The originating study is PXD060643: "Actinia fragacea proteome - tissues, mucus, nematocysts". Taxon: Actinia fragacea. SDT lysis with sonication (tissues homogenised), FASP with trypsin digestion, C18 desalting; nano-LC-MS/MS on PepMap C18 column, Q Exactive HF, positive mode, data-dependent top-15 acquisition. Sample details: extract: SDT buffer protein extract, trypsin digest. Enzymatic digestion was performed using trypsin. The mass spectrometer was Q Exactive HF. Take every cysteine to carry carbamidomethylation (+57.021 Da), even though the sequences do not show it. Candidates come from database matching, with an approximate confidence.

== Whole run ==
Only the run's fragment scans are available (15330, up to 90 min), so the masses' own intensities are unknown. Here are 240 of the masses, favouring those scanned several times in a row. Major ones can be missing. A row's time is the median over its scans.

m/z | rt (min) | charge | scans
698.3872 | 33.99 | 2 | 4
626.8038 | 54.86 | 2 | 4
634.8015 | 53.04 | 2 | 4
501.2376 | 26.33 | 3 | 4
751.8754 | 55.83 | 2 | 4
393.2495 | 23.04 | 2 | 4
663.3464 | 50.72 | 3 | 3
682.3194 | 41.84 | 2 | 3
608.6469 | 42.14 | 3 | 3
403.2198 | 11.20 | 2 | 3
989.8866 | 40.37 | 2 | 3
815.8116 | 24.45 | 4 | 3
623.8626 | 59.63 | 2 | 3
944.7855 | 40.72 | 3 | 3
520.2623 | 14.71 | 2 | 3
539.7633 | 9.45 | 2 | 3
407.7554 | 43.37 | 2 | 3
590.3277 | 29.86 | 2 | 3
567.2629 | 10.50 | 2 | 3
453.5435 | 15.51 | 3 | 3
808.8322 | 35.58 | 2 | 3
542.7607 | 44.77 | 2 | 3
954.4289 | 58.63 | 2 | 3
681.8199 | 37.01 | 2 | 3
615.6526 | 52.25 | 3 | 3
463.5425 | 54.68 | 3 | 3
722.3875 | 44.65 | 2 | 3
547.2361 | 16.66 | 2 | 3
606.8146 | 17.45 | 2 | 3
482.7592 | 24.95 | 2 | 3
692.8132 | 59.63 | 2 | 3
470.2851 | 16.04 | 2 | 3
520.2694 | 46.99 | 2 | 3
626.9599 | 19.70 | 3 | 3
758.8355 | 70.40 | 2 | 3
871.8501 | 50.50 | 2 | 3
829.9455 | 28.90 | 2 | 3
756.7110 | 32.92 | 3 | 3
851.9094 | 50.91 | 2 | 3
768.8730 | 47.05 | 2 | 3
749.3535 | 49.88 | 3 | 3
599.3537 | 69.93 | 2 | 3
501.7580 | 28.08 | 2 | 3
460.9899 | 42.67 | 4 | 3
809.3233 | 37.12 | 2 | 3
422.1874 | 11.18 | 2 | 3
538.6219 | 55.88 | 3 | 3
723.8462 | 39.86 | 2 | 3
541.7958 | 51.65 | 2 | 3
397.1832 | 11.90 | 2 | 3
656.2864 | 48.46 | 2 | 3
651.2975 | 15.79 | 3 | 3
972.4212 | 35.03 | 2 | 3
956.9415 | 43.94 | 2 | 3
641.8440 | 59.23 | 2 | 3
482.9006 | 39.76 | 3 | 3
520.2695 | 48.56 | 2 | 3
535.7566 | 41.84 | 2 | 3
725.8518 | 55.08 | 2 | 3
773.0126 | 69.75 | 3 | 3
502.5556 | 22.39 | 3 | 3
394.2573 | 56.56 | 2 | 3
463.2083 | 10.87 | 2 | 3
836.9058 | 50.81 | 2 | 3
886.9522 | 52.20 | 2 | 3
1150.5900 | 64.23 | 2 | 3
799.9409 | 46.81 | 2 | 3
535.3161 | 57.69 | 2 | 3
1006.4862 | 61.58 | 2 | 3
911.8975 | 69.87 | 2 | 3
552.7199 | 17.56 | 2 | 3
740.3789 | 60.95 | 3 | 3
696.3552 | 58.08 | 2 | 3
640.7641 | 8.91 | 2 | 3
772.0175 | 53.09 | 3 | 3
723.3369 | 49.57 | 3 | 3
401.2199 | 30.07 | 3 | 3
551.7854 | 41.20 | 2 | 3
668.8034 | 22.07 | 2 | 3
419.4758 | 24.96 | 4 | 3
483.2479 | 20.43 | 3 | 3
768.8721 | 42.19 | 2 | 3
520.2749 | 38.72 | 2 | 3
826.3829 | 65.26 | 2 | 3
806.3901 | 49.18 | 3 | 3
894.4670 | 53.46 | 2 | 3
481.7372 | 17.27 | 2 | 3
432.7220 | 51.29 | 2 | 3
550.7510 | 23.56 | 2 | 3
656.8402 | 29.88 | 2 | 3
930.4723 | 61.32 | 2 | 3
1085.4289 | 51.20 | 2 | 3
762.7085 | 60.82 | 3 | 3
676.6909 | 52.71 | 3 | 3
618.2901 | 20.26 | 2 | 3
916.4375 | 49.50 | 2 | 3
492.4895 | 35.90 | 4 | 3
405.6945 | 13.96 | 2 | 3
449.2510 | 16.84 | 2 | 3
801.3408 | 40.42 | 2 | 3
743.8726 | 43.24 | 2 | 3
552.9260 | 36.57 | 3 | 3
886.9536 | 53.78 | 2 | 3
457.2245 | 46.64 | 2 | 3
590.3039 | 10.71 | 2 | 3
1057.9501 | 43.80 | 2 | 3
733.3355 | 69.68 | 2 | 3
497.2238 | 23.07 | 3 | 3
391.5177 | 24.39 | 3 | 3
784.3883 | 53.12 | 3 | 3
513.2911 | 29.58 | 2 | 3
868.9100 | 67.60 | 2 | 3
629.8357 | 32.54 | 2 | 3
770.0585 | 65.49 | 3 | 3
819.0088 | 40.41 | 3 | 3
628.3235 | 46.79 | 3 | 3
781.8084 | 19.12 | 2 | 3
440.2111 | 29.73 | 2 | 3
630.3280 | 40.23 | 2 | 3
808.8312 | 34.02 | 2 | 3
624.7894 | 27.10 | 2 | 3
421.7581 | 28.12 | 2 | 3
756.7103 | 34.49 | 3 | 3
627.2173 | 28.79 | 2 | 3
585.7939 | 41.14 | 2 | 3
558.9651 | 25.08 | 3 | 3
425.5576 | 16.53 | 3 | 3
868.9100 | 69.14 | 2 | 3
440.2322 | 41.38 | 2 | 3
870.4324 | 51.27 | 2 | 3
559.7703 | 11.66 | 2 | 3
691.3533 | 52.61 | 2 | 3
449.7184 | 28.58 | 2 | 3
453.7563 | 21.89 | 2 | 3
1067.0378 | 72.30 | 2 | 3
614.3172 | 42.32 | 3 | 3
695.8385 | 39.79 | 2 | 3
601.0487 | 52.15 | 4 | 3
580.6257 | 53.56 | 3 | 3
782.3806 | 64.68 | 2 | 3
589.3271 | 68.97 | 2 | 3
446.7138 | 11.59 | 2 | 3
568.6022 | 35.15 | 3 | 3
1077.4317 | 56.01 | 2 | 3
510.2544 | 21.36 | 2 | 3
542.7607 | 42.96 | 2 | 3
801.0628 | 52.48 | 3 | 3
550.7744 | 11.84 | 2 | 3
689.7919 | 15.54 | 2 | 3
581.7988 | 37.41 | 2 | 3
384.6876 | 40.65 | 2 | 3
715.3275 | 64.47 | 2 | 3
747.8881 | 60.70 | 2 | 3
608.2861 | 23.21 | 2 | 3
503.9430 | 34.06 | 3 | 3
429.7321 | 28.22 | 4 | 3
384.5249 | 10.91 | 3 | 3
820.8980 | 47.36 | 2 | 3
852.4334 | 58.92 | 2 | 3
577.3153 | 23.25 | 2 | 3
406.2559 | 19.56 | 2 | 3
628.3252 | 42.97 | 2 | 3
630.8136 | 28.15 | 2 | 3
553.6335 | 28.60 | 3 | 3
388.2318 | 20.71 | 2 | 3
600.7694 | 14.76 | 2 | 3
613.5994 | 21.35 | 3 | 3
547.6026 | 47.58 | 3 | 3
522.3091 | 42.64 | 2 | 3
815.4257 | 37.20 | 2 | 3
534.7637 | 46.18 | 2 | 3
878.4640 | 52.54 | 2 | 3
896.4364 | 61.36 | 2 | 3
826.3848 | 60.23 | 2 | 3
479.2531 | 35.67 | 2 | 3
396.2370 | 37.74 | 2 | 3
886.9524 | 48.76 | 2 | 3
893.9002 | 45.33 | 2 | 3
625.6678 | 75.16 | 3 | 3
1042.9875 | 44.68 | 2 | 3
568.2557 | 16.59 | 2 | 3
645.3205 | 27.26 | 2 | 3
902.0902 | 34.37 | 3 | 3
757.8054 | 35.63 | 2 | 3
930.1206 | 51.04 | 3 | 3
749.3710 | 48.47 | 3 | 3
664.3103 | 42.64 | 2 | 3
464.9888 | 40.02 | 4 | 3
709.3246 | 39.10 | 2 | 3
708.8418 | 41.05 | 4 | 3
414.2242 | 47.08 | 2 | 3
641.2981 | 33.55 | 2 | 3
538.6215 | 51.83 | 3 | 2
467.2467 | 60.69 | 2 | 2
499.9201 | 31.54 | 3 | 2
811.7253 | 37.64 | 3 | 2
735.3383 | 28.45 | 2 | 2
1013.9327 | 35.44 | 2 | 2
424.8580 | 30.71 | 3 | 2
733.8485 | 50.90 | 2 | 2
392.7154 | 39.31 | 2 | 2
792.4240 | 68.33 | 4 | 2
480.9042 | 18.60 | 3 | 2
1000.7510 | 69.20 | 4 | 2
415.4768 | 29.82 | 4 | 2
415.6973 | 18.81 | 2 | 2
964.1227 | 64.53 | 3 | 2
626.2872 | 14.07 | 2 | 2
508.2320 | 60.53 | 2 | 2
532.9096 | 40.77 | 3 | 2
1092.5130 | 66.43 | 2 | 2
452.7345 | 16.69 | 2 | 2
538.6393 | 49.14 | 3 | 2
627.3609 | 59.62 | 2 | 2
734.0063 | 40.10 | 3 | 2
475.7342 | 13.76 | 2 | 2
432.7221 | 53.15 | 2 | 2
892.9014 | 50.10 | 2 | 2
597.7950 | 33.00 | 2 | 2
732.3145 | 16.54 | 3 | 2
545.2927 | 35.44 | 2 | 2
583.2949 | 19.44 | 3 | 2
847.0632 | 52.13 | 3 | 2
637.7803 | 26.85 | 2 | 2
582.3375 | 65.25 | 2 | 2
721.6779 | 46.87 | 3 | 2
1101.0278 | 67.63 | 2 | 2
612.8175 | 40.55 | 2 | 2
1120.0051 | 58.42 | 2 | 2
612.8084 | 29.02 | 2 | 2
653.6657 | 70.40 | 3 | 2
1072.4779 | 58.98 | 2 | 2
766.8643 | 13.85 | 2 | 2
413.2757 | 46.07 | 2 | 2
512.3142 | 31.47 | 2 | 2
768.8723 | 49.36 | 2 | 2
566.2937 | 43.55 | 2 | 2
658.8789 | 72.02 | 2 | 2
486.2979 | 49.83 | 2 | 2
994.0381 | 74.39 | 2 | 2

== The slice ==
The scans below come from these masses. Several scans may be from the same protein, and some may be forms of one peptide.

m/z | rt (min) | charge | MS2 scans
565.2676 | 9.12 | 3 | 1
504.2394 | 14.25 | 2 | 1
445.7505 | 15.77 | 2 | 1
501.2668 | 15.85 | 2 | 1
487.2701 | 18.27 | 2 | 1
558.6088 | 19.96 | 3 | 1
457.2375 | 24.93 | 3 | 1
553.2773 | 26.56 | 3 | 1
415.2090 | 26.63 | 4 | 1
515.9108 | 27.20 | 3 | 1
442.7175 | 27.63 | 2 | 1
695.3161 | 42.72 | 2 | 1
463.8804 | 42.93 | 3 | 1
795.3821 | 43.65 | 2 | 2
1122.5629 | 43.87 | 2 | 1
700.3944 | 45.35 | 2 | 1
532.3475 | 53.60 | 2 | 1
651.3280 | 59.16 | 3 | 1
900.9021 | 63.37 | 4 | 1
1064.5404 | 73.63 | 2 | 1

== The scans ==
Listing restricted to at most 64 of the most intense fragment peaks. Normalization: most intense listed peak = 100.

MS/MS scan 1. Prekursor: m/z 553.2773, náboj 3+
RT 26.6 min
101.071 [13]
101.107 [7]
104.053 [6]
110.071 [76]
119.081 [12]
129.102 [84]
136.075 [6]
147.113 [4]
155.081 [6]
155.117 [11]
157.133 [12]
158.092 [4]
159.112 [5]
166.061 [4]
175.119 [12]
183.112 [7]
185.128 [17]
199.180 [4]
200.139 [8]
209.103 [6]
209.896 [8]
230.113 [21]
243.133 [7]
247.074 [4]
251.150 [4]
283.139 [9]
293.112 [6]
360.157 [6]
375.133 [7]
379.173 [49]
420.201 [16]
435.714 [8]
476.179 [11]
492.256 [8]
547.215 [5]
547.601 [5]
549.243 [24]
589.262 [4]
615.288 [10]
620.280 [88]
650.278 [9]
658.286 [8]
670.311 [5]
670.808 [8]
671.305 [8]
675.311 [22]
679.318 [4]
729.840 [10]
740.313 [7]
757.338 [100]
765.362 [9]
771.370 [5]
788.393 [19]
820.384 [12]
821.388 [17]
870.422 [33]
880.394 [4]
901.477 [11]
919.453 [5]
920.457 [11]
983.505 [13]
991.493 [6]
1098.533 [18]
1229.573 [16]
ID: KATQMDIIHAENMR [99%]
From: Radixin-like (LOC116303169, A0A6P8INA7, Actinia tenebrosa)
Peak labels:
101.071  imm Q
101.107  a1
104.053  imm M
110.071  imm H
158.092  y1-NH3
175.119  y1
183.112  b2-NH3
200.139  b2
209.103  int HA
230.113  int TQ
247.074  int MD
251.150  int IH
360.157  int MDI
375.133  int QMD
379.173  y6 2+
420.201  y3
435.714  y7 2+
476.179  int TQMD
492.256  y8 2+
547.601  prec-NH3 3+
549.243  y4
615.288  y10 2+
620.280  y5
658.286  b6-NH3
670.311  y11-H2O 2+
670.808  y11-NH3 2+
671.305  y11-NH3 2+ isotope
675.311  b6
679.318  y11 2+
729.840  y12 2+
740.313  y6-NH3
757.338  y6
765.362  y13 2+
771.370  b7-NH3
788.393  b7
870.422  y7
901.477  b8
983.505  y8
1098.533  y9
1229.573  y10

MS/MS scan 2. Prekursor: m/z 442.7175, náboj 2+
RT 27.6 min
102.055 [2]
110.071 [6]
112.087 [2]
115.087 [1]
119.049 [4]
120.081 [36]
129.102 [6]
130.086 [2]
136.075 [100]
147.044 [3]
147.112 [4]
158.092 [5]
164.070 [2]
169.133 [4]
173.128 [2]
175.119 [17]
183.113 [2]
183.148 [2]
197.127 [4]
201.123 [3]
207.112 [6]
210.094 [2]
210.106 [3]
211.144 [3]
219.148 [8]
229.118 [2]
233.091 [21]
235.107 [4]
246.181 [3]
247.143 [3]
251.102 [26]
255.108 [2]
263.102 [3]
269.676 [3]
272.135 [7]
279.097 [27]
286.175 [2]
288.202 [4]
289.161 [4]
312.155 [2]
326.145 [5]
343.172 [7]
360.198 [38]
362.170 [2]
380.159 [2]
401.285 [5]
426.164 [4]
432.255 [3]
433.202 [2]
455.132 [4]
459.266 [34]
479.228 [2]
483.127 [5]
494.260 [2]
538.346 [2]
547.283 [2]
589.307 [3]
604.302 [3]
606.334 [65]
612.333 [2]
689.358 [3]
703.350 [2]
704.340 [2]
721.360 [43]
ID: YDFVANR [99%]
From: Aminopeptidase N-like (LOC116293747, A0A6P8HWU7, Actinia tenebrosa)
Peak labels:
112.087  imm R-NH3
120.081  imm F
136.075  imm Y
158.092  y1-NH3
175.119  y1
219.148  int FV-CO
235.107  int DF-CO
247.143  int FV
251.102  a2
263.102  int DF
272.135  y2-NH3
279.097  b2
289.161  y2
343.172  y3-NH3
360.198  y3
362.170  int DFV
426.164  b3
459.266  y4
589.307  y5-NH3
606.334  y5
703.350  y6-H2O
704.340  y6-NH3
721.360  y6

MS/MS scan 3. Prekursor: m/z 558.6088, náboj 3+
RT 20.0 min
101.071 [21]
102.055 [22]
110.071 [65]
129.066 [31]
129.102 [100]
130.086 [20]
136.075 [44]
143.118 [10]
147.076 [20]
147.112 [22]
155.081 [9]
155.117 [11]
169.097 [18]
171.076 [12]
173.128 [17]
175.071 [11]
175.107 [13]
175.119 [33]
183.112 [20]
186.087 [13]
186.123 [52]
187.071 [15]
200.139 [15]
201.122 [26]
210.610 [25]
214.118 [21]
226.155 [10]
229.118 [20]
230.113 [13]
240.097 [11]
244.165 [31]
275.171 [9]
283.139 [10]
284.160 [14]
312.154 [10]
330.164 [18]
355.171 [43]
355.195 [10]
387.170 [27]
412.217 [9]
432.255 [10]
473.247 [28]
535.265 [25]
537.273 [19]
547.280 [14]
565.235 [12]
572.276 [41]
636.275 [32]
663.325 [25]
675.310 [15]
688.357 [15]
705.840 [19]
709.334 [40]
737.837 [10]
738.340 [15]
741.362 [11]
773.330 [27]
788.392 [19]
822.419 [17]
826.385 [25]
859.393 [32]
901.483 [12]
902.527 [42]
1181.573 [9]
Against scan 1, the neutral mass is about 15.99 Da heavier. Recurring here: that scan's b2, b6, b7, b8 and y1. Shifted by that mass, divided by the ion's charge: that scan's y4 to 565.235, y5 to 636.275, y6 to 773.330, y6 2+ to 387.170, y12 2+ to 737.837.
ID: KATQMDIIHAENM(ox)R [99%]
From: Radixin-like (LOC116303169, A0A6P8INA7, Actinia tenebrosa)
Peak labels:
101.071  imm Q
102.055  imm E
110.071  imm H
175.119  y1
183.112  b2-NH3
200.139  b2
284.160  b3-NH3
355.171  y6-CH4SO 2+
387.170  y6 2+
412.217  b4-NH3
537.273  prec-CH4SO 3+
565.235  y4
572.276  y5-CH4SO
636.275  y5
675.310  b6
705.840  y12-CH4SO 2+
709.334  y6-CH4SO
737.837  y12 2+
738.340  y12 2+ isotope
773.330  y6
788.392  b7
822.419  y7-CH4SO
901.483  b8
1181.573  y10-CH4SO

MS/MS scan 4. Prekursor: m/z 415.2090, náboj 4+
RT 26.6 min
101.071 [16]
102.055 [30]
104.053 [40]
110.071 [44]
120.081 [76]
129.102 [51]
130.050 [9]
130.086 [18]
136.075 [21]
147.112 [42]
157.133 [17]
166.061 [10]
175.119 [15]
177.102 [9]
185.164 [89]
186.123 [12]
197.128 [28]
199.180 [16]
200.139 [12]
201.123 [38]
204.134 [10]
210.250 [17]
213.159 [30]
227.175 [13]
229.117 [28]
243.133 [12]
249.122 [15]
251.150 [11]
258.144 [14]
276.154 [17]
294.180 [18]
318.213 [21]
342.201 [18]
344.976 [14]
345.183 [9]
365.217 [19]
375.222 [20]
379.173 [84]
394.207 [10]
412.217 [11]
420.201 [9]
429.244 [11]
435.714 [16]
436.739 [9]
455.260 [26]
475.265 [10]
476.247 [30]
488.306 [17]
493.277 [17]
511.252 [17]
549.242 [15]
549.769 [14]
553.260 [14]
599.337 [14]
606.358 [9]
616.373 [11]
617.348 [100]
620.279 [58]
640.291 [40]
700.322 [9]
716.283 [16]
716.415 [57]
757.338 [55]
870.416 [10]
The same neutral mass as scan 1, at another charge and at about the same time. The peaks in common include that scan's y1, y3, y4, y5, y6, y6 2+, y7 and y7 2+.
ID: KATQMDIIHAENMR [99%]
From: Radixin-like (LOC116303169, A0A6P8INA7, Actinia tenebrosa)
Peak labels:
101.071  imm Q
102.055  imm E
104.053  imm M
110.071  imm H
175.119  y1
200.139  b2
342.201  int DII
379.173  y6 2+
412.217  b4-NH3
420.201  y3
429.244  b4
435.714  y7 2+
549.242  y4
549.769  y9 2+
620.279  y5
757.338  y6
870.416  y7

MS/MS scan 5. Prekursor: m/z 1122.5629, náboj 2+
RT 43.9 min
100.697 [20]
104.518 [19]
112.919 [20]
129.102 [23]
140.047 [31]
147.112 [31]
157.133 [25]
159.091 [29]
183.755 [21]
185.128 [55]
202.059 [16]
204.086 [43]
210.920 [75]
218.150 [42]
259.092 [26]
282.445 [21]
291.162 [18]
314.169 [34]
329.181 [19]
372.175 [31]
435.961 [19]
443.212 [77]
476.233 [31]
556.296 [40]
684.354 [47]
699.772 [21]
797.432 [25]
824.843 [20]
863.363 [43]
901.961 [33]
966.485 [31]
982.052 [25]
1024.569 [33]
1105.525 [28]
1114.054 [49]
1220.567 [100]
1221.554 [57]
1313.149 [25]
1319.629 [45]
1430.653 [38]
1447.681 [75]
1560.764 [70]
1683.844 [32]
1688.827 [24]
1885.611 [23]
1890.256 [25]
ID: ALEELQLQVTQKEEEEEAK [99%]
From: Radixin-like (LOC116303169, A0A6P8INA7, Actinia tenebrosa)
Peak labels:
129.102  y1-H2O
147.112  y1
157.133  a2
185.128  b2
218.150  y2
259.092  int EE
314.169  b3
329.181  y3-H2O
372.175  int LEE
443.212  b4
476.233  y4
556.296  b5
684.354  b6
797.432  b7
863.363  y7
1024.569  b9
1114.054  prec-NH3 2+
1220.567  y10
1319.629  y11
1430.653  y12-NH3
1447.681  y12
1560.764  y13
1688.827  y14

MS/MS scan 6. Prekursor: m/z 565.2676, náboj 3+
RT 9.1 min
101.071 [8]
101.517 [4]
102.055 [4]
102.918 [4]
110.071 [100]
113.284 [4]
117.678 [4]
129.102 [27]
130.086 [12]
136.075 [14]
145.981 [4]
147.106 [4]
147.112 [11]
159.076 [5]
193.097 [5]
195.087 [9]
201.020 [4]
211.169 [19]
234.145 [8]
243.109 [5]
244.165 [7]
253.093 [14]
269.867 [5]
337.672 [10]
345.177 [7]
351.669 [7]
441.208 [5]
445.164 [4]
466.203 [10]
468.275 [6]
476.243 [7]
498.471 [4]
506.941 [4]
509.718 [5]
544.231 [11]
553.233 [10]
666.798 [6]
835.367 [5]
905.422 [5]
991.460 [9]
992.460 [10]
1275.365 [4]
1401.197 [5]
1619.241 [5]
ID: HDVNVHSNDSINQSK [99%]
From: Alpha-adducin-like (LOC116296815, A0A6P8HWJ8, Actinia tenebrosa)
Peak labels:
101.071  imm Q
110.071  imm H
129.102  y1-H2O
130.086  y1-NH3
147.112  y1
234.145  y2
243.109  int NQ
253.093  b2
345.177  y3-NH3
351.669  b6 2+
466.203  b4
476.243  y4
509.718  b9 2+
544.231  b10-H2O 2+
553.233  b10 2+
666.798  b12 2+
905.422  y8
992.460  y9

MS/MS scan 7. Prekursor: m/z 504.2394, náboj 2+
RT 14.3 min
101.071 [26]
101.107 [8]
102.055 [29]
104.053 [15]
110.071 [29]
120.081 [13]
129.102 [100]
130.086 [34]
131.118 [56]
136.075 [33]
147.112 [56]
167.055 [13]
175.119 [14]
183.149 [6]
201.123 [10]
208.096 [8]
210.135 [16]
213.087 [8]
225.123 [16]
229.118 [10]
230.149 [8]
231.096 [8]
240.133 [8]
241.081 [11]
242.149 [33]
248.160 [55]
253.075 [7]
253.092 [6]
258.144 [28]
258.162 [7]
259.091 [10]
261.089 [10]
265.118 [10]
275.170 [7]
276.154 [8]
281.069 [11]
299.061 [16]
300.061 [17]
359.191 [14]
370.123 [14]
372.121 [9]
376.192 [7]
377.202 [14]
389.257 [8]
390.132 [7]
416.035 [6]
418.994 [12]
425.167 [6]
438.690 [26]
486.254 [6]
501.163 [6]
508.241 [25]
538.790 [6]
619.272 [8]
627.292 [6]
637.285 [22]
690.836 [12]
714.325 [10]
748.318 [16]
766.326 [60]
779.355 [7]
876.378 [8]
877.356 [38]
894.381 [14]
ID: LQEEMETK [99%]
From: Radixin-like (LOC116303169, A0A6P8INA7, Actinia tenebrosa)
Peak labels:
101.071  imm Q
101.107  imm K
102.055  imm E
104.053  imm M
129.102  y1-H2O
130.086  y1-NH3
147.112  y1
213.087  int ET-H2O
225.123  b2-NH3
230.149  y2-H2O
231.096  int ET
241.081  int EE-H2O
242.149  b2
248.160  y2
259.091  int EE
261.089  int EM
359.191  y3-H2O
372.121  int EEM-H2O
377.202  y3
390.132  int EEM
438.690  y7-H2O 2+
508.241  y4
619.272  y5-H2O
637.285  y5
748.318  y6-H2O
766.326  y6
876.378  y7-H2O
877.356  y7-NH3
894.381  y7

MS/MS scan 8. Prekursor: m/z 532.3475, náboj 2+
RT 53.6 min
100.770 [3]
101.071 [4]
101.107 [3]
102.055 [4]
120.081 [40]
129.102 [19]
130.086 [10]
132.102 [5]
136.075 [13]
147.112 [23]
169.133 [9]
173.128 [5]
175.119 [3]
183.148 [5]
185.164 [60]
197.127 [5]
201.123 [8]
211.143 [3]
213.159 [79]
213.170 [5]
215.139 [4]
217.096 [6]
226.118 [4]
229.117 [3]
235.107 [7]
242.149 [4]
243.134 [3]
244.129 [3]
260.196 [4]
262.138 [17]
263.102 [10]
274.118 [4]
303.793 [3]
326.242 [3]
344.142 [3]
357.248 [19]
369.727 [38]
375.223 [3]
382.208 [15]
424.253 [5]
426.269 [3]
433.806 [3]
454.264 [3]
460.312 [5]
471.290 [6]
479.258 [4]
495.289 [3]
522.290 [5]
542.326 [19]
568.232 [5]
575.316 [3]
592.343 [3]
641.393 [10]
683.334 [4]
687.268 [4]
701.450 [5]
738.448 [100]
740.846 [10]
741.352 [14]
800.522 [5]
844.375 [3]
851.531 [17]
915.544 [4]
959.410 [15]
ID: LVIPVANPLK [99%]
From: Integrin alpha-6-like isoform X1 (LOC116297962, A0A6P8IBG7, Actinia tenebrosa)
Peak labels:
101.107  imm K
129.102  y1-H2O
130.086  y1-NH3
147.112  y1
169.133  int PV-CO
183.148  int IP-CO
185.164  a2
197.127  int PV
211.143  int IP
213.159  b2
260.196  y2
326.242  b3
357.248  y3
369.727  y7 2+
382.208  int PVAN
426.269  y8 2+
454.264  y4-NH3
471.290  y4
479.258  int PVANP
542.326  y5
592.343  int PVANPL
641.393  y6
738.448  y7
851.531  y8

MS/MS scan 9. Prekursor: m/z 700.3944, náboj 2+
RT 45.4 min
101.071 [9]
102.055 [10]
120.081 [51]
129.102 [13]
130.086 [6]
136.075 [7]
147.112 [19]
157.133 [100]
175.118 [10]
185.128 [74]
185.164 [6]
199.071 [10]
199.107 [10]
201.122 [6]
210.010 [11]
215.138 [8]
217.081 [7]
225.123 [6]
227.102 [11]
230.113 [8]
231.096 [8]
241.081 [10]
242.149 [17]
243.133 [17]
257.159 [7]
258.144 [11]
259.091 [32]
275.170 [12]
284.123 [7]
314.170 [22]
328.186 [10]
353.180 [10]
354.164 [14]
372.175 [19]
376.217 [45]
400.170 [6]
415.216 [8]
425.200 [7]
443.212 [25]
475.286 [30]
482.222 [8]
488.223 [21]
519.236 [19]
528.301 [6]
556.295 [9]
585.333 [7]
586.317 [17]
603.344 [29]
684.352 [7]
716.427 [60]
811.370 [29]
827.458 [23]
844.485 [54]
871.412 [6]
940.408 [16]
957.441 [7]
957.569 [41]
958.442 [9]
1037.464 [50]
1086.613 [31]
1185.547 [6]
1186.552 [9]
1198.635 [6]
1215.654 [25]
Compared with scan 5, this peptide measures about 844.34 Da lighter. The peaks in common include that scan's b2, b3, b4, b5, b6 and y1. Shifted by that mass: scan 5's y11 to 475.286 (y4 here), y12 to 603.344 (y5 here), y13 to 716.427 (y6 here), y14 to 844.485 (y7 here).
ID: ALEELQLQVTQK [99%]
From: Radixin-like (LOC116303169, A0A6P8INA7, Actinia tenebrosa)
Peak labels:
101.071  imm Q
102.055  imm E
129.102  y1-H2O
130.086  y1-NH3
147.112  y1
157.133  a2
185.128  b2
201.122  int VT
215.138  int LE-CO
225.123  int LE-H2O
230.113  int TQ
231.096  int EE-CO
241.081  int EE-H2O
242.149  int LQ
243.133  int LE
257.159  y2-H2O
258.144  y2-NH3
259.091  int EE
275.170  y2
314.170  b3
354.164  int LEE-H2O
372.175  int LEE
376.217  y3
415.216  a4
425.200  b4-H2O
443.212  b4
475.286  y4
528.301  a5
556.295  b5
585.333  y5-H2O
586.317  y5-NH3
603.344  y5
684.352  b6
716.427  y6
827.458  y7-NH3
844.485  y7
957.569  y8
1086.613  y9
1198.635  y10-NH3
1215.654  y10

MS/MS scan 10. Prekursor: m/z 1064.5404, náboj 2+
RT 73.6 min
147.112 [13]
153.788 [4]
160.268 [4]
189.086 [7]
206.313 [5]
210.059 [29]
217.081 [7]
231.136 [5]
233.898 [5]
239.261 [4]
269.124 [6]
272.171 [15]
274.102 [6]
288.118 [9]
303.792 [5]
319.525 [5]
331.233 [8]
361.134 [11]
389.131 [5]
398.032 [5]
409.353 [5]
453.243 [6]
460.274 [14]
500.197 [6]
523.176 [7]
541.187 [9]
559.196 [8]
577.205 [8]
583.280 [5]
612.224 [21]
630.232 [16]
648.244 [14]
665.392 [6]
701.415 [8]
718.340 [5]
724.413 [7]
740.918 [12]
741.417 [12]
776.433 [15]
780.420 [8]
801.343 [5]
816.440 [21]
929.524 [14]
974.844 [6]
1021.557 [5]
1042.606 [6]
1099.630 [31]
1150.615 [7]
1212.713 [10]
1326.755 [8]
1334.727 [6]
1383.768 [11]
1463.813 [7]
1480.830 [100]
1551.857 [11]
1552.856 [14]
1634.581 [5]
ID: STGDSEAPGNLGLLDQIEALK [99%]
From: Cholinesterase 1-like (LOC116287350, A0A6P8HBL6, Actinia tenebrosa)
Peak labels:
147.112  y1
189.086  b2
217.081  int SE
269.124  int PGN
274.102  int TGD
288.118  int SEA
331.233  y3
361.134  b4
389.131  int GDSE
460.274  y4
559.196  b6-H2O
577.205  b6
630.232  b7-H2O
648.244  b7
701.415  y6
740.918  y14 2+
741.417  y14 2+ isotope
776.433  y15 2+
816.440  y7
929.524  y8
1042.606  y9
1099.630  y10
1212.713  y11
1326.755  y12
1383.768  y13
1463.813  y14-NH3
1480.830  y14
1551.857  y15
1552.856  y15 isotope

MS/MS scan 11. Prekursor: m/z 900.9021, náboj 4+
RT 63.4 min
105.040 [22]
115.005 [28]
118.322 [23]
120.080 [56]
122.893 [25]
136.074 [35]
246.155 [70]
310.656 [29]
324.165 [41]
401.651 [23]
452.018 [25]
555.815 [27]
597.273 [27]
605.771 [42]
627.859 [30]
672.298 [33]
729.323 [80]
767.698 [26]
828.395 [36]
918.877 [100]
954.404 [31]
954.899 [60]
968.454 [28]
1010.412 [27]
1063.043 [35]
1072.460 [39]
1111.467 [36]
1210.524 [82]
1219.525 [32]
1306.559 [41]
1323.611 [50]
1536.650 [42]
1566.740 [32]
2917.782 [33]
ID: FLDEHPGGEEVLLEQAGGDATESFEDVGHSSDAR [90%]
From: Cytochrome b5 (LOC116288336, A0A6P8H6I2, Actinia tenebrosa)
Peak labels:
120.080  imm F
246.155  y2
605.771  b11 2+
672.298  y6
729.323  y7
828.395  y8
918.877  y18 2+
954.404  y19 2+
954.899  y19 2+ isotope
1072.460  y10
1111.467  b10
1210.524  b11
1219.525  y11
1306.559  y12
1323.611  b12
1536.650  y14

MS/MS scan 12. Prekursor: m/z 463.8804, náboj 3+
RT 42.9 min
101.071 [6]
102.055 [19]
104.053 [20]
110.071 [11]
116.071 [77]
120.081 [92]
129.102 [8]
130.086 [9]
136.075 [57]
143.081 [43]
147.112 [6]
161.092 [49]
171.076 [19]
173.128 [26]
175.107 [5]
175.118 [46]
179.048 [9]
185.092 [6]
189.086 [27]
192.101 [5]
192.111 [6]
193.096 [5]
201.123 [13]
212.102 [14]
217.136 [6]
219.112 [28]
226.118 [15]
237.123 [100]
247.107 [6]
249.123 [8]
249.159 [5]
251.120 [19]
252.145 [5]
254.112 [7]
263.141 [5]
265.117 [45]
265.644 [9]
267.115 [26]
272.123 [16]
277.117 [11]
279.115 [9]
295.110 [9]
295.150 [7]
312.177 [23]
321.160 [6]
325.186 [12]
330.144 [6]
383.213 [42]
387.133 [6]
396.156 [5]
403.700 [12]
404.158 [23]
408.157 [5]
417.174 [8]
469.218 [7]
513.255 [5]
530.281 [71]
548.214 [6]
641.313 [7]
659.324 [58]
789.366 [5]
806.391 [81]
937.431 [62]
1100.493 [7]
ID: STTYMFEFAHR [99%]
From: Cholinesterase 1-like (LOC116287350, A0A6P8HBL6, Actinia tenebrosa)
Peak labels:
102.055  imm E
104.053  imm M
110.071  imm H
120.081  imm F
136.075  imm Y
161.092  a2
171.076  b2-H2O
175.118  y1
189.086  b2
192.111  y3 2+
219.112  int FA
237.123  int TY-CO
247.107  int TY-H2O
249.123  int FE-CO
251.120  int MF-CO
265.117  int TY
265.644  y4 2+
267.115  int YM-CO
272.123  b3-H2O
277.117  int FE
279.115  int MF
295.110  int YM
295.150  y2-NH3
312.177  y2
321.160  y5-H2O 2+
383.213  y3
396.156  int TYM
403.700  y6 2+
408.157  int MFE
469.218  y7 2+
513.255  y4-NH3
530.281  y4
641.313  y5-H2O
659.324  y5
789.366  y6-NH3
806.391  y6
937.431  y7
1100.493  y8

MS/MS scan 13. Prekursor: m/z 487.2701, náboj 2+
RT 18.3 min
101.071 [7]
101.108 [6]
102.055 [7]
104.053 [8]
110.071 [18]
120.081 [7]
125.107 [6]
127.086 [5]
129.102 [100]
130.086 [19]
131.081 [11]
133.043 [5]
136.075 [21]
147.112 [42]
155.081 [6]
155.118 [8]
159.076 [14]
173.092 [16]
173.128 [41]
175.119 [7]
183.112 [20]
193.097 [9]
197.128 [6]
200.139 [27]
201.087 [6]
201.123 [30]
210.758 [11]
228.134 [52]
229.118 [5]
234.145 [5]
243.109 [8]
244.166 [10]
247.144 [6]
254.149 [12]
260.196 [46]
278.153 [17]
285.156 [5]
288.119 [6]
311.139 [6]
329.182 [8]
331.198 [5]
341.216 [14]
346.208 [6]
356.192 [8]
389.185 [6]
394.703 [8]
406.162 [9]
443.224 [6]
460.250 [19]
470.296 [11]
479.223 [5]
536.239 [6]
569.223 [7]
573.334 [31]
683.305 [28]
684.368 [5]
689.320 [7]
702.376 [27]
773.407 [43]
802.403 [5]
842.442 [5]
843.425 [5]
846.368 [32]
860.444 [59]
ID: LSAELNQAK [99%]
From: Radixin-like (LOC116303169, A0A6P8INA7, Actinia tenebrosa)
Peak labels:
101.071  imm Q
101.108  imm K
102.055  imm E
129.102  y1-H2O
130.086  y1-NH3
147.112  y1
173.128  a2
183.112  b2-H2O
200.139  y2-H2O
201.123  b2
244.166  a3
254.149  b3-H2O
288.119  int SAE
329.182  y3-NH3
346.208  y3
356.192  int LNQ
443.224  y4-NH3
460.250  y4
573.334  y5
684.368  y6-H2O
702.376  y6
773.407  y7
842.442  y8-H2O
843.425  y8-NH3
860.444  y8

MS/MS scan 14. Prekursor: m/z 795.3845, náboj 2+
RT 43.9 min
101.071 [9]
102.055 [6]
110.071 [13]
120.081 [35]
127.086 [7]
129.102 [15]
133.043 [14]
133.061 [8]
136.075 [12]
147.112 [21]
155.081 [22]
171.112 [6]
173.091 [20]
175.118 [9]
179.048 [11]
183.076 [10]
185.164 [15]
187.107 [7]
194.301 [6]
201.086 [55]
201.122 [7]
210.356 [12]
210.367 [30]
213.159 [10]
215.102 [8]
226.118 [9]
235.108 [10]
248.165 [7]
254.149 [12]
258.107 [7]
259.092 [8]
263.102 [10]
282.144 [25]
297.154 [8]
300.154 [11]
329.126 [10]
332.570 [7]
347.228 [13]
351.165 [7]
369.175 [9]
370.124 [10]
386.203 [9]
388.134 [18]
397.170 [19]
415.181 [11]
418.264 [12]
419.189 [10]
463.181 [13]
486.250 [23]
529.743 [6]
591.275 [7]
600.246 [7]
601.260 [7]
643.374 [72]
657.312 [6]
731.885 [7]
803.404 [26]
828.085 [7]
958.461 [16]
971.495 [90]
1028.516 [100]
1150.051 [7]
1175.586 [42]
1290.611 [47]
ID: not identified

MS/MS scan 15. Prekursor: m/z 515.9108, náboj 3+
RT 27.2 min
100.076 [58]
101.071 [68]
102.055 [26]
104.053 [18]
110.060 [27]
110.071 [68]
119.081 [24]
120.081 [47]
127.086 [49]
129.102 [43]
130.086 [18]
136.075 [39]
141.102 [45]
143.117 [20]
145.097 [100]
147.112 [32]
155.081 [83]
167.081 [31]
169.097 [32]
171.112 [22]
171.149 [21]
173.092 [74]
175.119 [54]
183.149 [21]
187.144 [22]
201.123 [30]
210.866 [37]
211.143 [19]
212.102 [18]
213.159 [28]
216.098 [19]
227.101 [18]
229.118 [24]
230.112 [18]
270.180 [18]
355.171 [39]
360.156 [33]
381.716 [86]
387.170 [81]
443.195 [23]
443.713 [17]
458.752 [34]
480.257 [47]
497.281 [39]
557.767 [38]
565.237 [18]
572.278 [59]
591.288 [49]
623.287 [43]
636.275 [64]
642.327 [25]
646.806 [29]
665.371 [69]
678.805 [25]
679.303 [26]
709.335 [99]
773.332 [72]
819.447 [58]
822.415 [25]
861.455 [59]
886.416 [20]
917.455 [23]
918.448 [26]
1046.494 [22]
Compared with scan 3, this peptide measures about 128.09 Da lighter. Shared peaks include scan 3's y1, y4, y5, y6 and y6 2+.
ID: ATQMDIIHAENM(ox)R [99%]
From: Radixin-like (LOC116303169, A0A6P8INA7, Actinia tenebrosa)
Peak labels:
101.071  imm Q
102.055  imm E
104.053  imm M
110.071  imm H
145.097  a2
155.081  b2-H2O
173.092  b2
175.119  y1
355.171  y6-CH4SO 2+
360.156  int MDI
387.170  y6 2+
443.713  y7 2+
557.767  y9 2+
565.237  y4
572.278  y5-CH4SO
591.288  y10-CH4SO 2+
623.287  y10 2+
636.275  y5
678.805  y11-NH3 2+
679.303  y11-NH3 2+ isotope
709.335  y6-CH4SO
773.332  y6
822.415  y7-CH4SO
886.416  y7

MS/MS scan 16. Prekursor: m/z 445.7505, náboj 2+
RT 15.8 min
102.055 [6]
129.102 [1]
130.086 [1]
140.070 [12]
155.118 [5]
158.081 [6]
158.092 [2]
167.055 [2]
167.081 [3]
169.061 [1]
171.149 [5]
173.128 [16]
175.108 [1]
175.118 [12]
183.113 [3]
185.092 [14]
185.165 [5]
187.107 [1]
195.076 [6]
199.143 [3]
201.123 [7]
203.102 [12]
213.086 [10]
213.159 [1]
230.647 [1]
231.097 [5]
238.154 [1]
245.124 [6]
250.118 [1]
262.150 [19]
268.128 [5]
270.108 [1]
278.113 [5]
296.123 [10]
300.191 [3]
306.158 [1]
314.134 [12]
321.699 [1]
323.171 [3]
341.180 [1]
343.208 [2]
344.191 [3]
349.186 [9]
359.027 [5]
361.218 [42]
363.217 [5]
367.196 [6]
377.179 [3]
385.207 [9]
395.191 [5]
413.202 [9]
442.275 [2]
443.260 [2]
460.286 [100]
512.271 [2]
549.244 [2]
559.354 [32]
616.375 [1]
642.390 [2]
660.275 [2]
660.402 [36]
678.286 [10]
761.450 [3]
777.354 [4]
ID: ETTVVVSR [99%]
From: Alpha-adducin-like (LOC116296815, A0A6P8HWJ8, Actinia tenebrosa)
Peak labels:
102.055  a1
158.092  y1-NH3
171.149  int VV-CO
173.128  int TV-CO
175.118  y1
183.113  int TV-H2O
187.107  int VS
199.143  int VV
201.123  int TV
203.102  a2
213.086  b2-H2O
230.647  y4 2+
231.097  b2
245.124  y2-NH3
262.150  y2
300.191  int TVV
314.134  b3-H2O
321.699  y6-H2O 2+
343.208  y3-H2O
344.191  y3-NH3
361.218  y3
413.202  b4-H2O
442.275  y4-H2O
443.260  y4-NH3
460.286  y4
512.271  b5-H2O
559.354  y5
642.390  y6-H2O
660.402  y6
761.450  y7

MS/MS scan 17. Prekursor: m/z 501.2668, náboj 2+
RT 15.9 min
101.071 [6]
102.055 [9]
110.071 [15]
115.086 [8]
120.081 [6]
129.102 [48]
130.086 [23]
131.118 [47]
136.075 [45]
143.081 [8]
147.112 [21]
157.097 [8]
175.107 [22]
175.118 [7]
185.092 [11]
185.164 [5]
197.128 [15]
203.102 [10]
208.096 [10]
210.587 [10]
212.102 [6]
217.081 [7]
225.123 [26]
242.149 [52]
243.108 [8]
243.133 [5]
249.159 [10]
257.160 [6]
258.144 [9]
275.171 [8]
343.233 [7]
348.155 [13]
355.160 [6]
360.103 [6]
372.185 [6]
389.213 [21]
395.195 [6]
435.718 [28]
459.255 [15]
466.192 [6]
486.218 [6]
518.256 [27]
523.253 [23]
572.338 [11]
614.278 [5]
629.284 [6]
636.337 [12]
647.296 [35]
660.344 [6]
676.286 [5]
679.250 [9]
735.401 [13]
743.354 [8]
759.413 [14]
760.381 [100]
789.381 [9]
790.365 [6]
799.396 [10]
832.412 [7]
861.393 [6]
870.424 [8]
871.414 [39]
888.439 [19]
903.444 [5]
ID: IQLEENQK [99%]
From: Radixin-like (LOC116303169, A0A6P8INA7, Actinia tenebrosa)
Peak labels:
101.071  imm Q
102.055  imm E
129.102  y1-H2O
130.086  y1-NH3
147.112  y1
225.123  b2-NH3
242.149  b2
243.108  int NQ
243.133  int LE
257.160  y2-H2O
258.144  y2-NH3
275.171  y2
372.185  y3-NH3
389.213  y3
435.718  y7-H2O 2+
486.218  int LEEN
518.256  y4
629.284  y5-H2O
647.296  y5
743.354  y6-NH3
760.381  y6
870.424  y7-H2O
871.414  y7-NH3
888.439  y7

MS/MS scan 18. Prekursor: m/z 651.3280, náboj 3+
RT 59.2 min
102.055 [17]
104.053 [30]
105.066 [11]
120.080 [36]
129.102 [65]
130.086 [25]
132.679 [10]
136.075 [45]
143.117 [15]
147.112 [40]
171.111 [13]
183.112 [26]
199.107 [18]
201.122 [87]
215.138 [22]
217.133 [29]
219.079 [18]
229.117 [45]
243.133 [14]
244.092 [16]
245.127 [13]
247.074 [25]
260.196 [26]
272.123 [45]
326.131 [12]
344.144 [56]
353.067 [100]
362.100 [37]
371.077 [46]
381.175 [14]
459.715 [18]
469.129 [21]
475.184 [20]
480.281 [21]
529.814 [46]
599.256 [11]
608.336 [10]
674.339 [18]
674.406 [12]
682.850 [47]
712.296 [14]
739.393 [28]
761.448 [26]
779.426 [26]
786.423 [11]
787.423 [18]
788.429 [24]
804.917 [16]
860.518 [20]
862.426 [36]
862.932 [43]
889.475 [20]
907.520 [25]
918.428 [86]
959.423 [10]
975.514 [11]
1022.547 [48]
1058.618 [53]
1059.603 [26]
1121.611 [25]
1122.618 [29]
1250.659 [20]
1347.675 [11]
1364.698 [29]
ID: unidentified

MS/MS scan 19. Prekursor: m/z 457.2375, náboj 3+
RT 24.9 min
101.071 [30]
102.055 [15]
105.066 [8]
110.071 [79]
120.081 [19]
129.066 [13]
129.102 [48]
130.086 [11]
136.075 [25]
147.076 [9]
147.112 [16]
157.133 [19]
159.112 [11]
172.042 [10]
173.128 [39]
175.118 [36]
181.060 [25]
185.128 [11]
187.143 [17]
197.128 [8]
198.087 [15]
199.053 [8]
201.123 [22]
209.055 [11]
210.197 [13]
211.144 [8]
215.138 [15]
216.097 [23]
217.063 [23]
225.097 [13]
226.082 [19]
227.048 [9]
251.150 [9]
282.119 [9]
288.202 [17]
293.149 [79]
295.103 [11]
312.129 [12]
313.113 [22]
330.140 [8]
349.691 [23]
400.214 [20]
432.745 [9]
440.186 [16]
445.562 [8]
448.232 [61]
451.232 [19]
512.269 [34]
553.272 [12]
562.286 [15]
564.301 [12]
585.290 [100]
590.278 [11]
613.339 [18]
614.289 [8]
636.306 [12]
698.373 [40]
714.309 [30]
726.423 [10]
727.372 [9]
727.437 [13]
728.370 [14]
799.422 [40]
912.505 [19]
ID: QNSQLTLHCLR [99%]
From: Cholinesterase 1-like (LOC116287350, A0A6P8HBL6, Actinia tenebrosa)
Peak labels:
101.071  a1
110.071  imm H
175.118  y1
187.143  int LT-CO
197.128  int LT-H2O
198.087  int SQ-H2O
215.138  int LT
216.097  int SQ
225.097  b2-H2O
226.082  b2-NH3
251.150  int LH
288.202  y2
293.149  y4 2+
312.129  b3-H2O
313.113  b3-NH3
330.140  b3
349.691  y5 2+
400.214  y6 2+
440.186  b4-H2O
448.232  y3
451.232  prec-H2O 3+
512.269  y8-NH3 2+
553.272  b5-H2O
564.301  y9 2+
585.290  y4
698.373  y5
799.422  y6
912.505  y7

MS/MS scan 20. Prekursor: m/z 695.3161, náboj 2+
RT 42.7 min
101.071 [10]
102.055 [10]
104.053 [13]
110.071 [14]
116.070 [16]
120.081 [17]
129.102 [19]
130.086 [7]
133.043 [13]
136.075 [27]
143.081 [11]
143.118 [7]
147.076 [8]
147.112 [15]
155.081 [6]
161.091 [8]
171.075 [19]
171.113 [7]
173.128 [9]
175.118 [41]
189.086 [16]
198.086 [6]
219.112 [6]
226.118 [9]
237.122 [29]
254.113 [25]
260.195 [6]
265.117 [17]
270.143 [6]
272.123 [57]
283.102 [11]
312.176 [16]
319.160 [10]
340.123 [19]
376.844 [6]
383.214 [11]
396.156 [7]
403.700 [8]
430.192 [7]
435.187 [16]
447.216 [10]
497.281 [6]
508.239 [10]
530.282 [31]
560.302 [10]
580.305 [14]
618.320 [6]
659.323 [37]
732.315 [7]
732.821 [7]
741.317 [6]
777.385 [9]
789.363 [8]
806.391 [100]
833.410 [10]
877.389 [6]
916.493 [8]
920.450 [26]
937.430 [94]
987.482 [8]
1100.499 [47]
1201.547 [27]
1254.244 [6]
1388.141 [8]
The same neutral mass as scan 12, at another charge and at about the same time. Recurring here: that scan's y2, y3, y4, y5, y6, y6 2+, y7 and y8.
ID: STTYMFEFAHR [99%]
From: Cholinesterase 1-like (LOC116287350, A0A6P8HBL6, Actinia tenebrosa)
Peak labels:
102.055  imm E
104.053  imm M
110.071  imm H
120.081  imm F
136.075  imm Y
161.091  a2
171.075  b2-H2O
175.118  y1
189.086  b2
219.112  int FA
237.122  int TY-CO
265.117  int TY
272.123  b3-H2O
312.176  y2
383.214  y3
396.156  int TYM
403.700  y6 2+
435.187  b4-H2O
530.282  y4
659.323  y5
789.363  y6-NH3
806.391  y6
937.430  y7
1100.499  y8
1201.547  y9

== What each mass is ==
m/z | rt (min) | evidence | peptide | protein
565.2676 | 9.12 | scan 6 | HDVNVHSNDSINQSK | Alpha-adducin-like (A0A6P8HWJ8)
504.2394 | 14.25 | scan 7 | LQEEMETK | Radixin-like (A0A6P8INA7)
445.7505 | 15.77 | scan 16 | ETTVVVSR | Alpha-adducin-like (A0A6P8HWJ8)
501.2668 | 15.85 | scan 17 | IQLEENQK | Radixin-like (A0A6P8INA7)
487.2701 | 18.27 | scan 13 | LSAELNQAK | Radixin-like (A0A6P8INA7)
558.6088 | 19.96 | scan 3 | KATQMDIIHAENM(ox)R | Radixin-like (A0A6P8INA7)
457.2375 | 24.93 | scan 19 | QNSQLTLHCLR | Cholinesterase 1-like (A0A6P8HBL6)
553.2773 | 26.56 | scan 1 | KATQMDIIHAENMR | Radixin-like (A0A6P8INA7)
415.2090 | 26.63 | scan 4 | KATQMDIIHAENMR | Radixin-like (A0A6P8INA7)
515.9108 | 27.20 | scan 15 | ATQMDIIHAENM(ox)R | Radixin-like (A0A6P8INA7)
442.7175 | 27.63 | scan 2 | YDFVANR | Aminopeptidase N-like (A0A6P8HWU7)
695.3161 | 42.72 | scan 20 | STTYMFEFAHR | Cholinesterase 1-like (A0A6P8HBL6)
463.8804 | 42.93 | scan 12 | STTYMFEFAHR | Cholinesterase 1-like (A0A6P8HBL6)
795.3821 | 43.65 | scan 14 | unknown | -
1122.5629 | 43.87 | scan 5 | ALEELQLQVTQKEEEEEAK | Radixin-like (A0A6P8INA7)
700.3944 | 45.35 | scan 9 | ALEELQLQVTQK | Radixin-like (A0A6P8INA7)
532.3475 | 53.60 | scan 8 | LVIPVANPLK | Integrin alpha-6-like isoform X1 (A0A6P8IBG7)
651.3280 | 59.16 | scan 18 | unknown | -
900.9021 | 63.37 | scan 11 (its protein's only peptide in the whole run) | FLDEHPGGEEVLLEQAGGDATESFEDVGHSSDAR | Cytochrome b5 (A0A6P8H6I2) (rests on one peptide)
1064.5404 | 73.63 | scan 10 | STGDSEAPGNLGLLDQIEALK | Cholinesterase 1-like (A0A6P8HBL6)

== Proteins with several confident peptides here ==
- Scans 1, 3, 4, 5, 7, 9, 13, 15 and 17: 7 peptides of Radixin-like (LOC116303169, A0A6P8INA7, Actinia tenebrosa). These scans cover residues 370-377, 432-439, 454-472, 509-517 and 521-534 of its 561 residues.
- Scans 6 and 16: 2 peptides of Alpha-adducin-like (LOC116296815, A0A6P8HWJ8, Actinia tenebrosa). These scans cover residues 322-336 and 510-517 of its 629 residues.
- Scans 10, 12, 19 and 20: 3 peptides of Cholinesterase 1-like (LOC116287350, A0A6P8HBL6, Actinia tenebrosa). These scans cover residues 185-205, 284-294 and 436-446 of its 601 residues.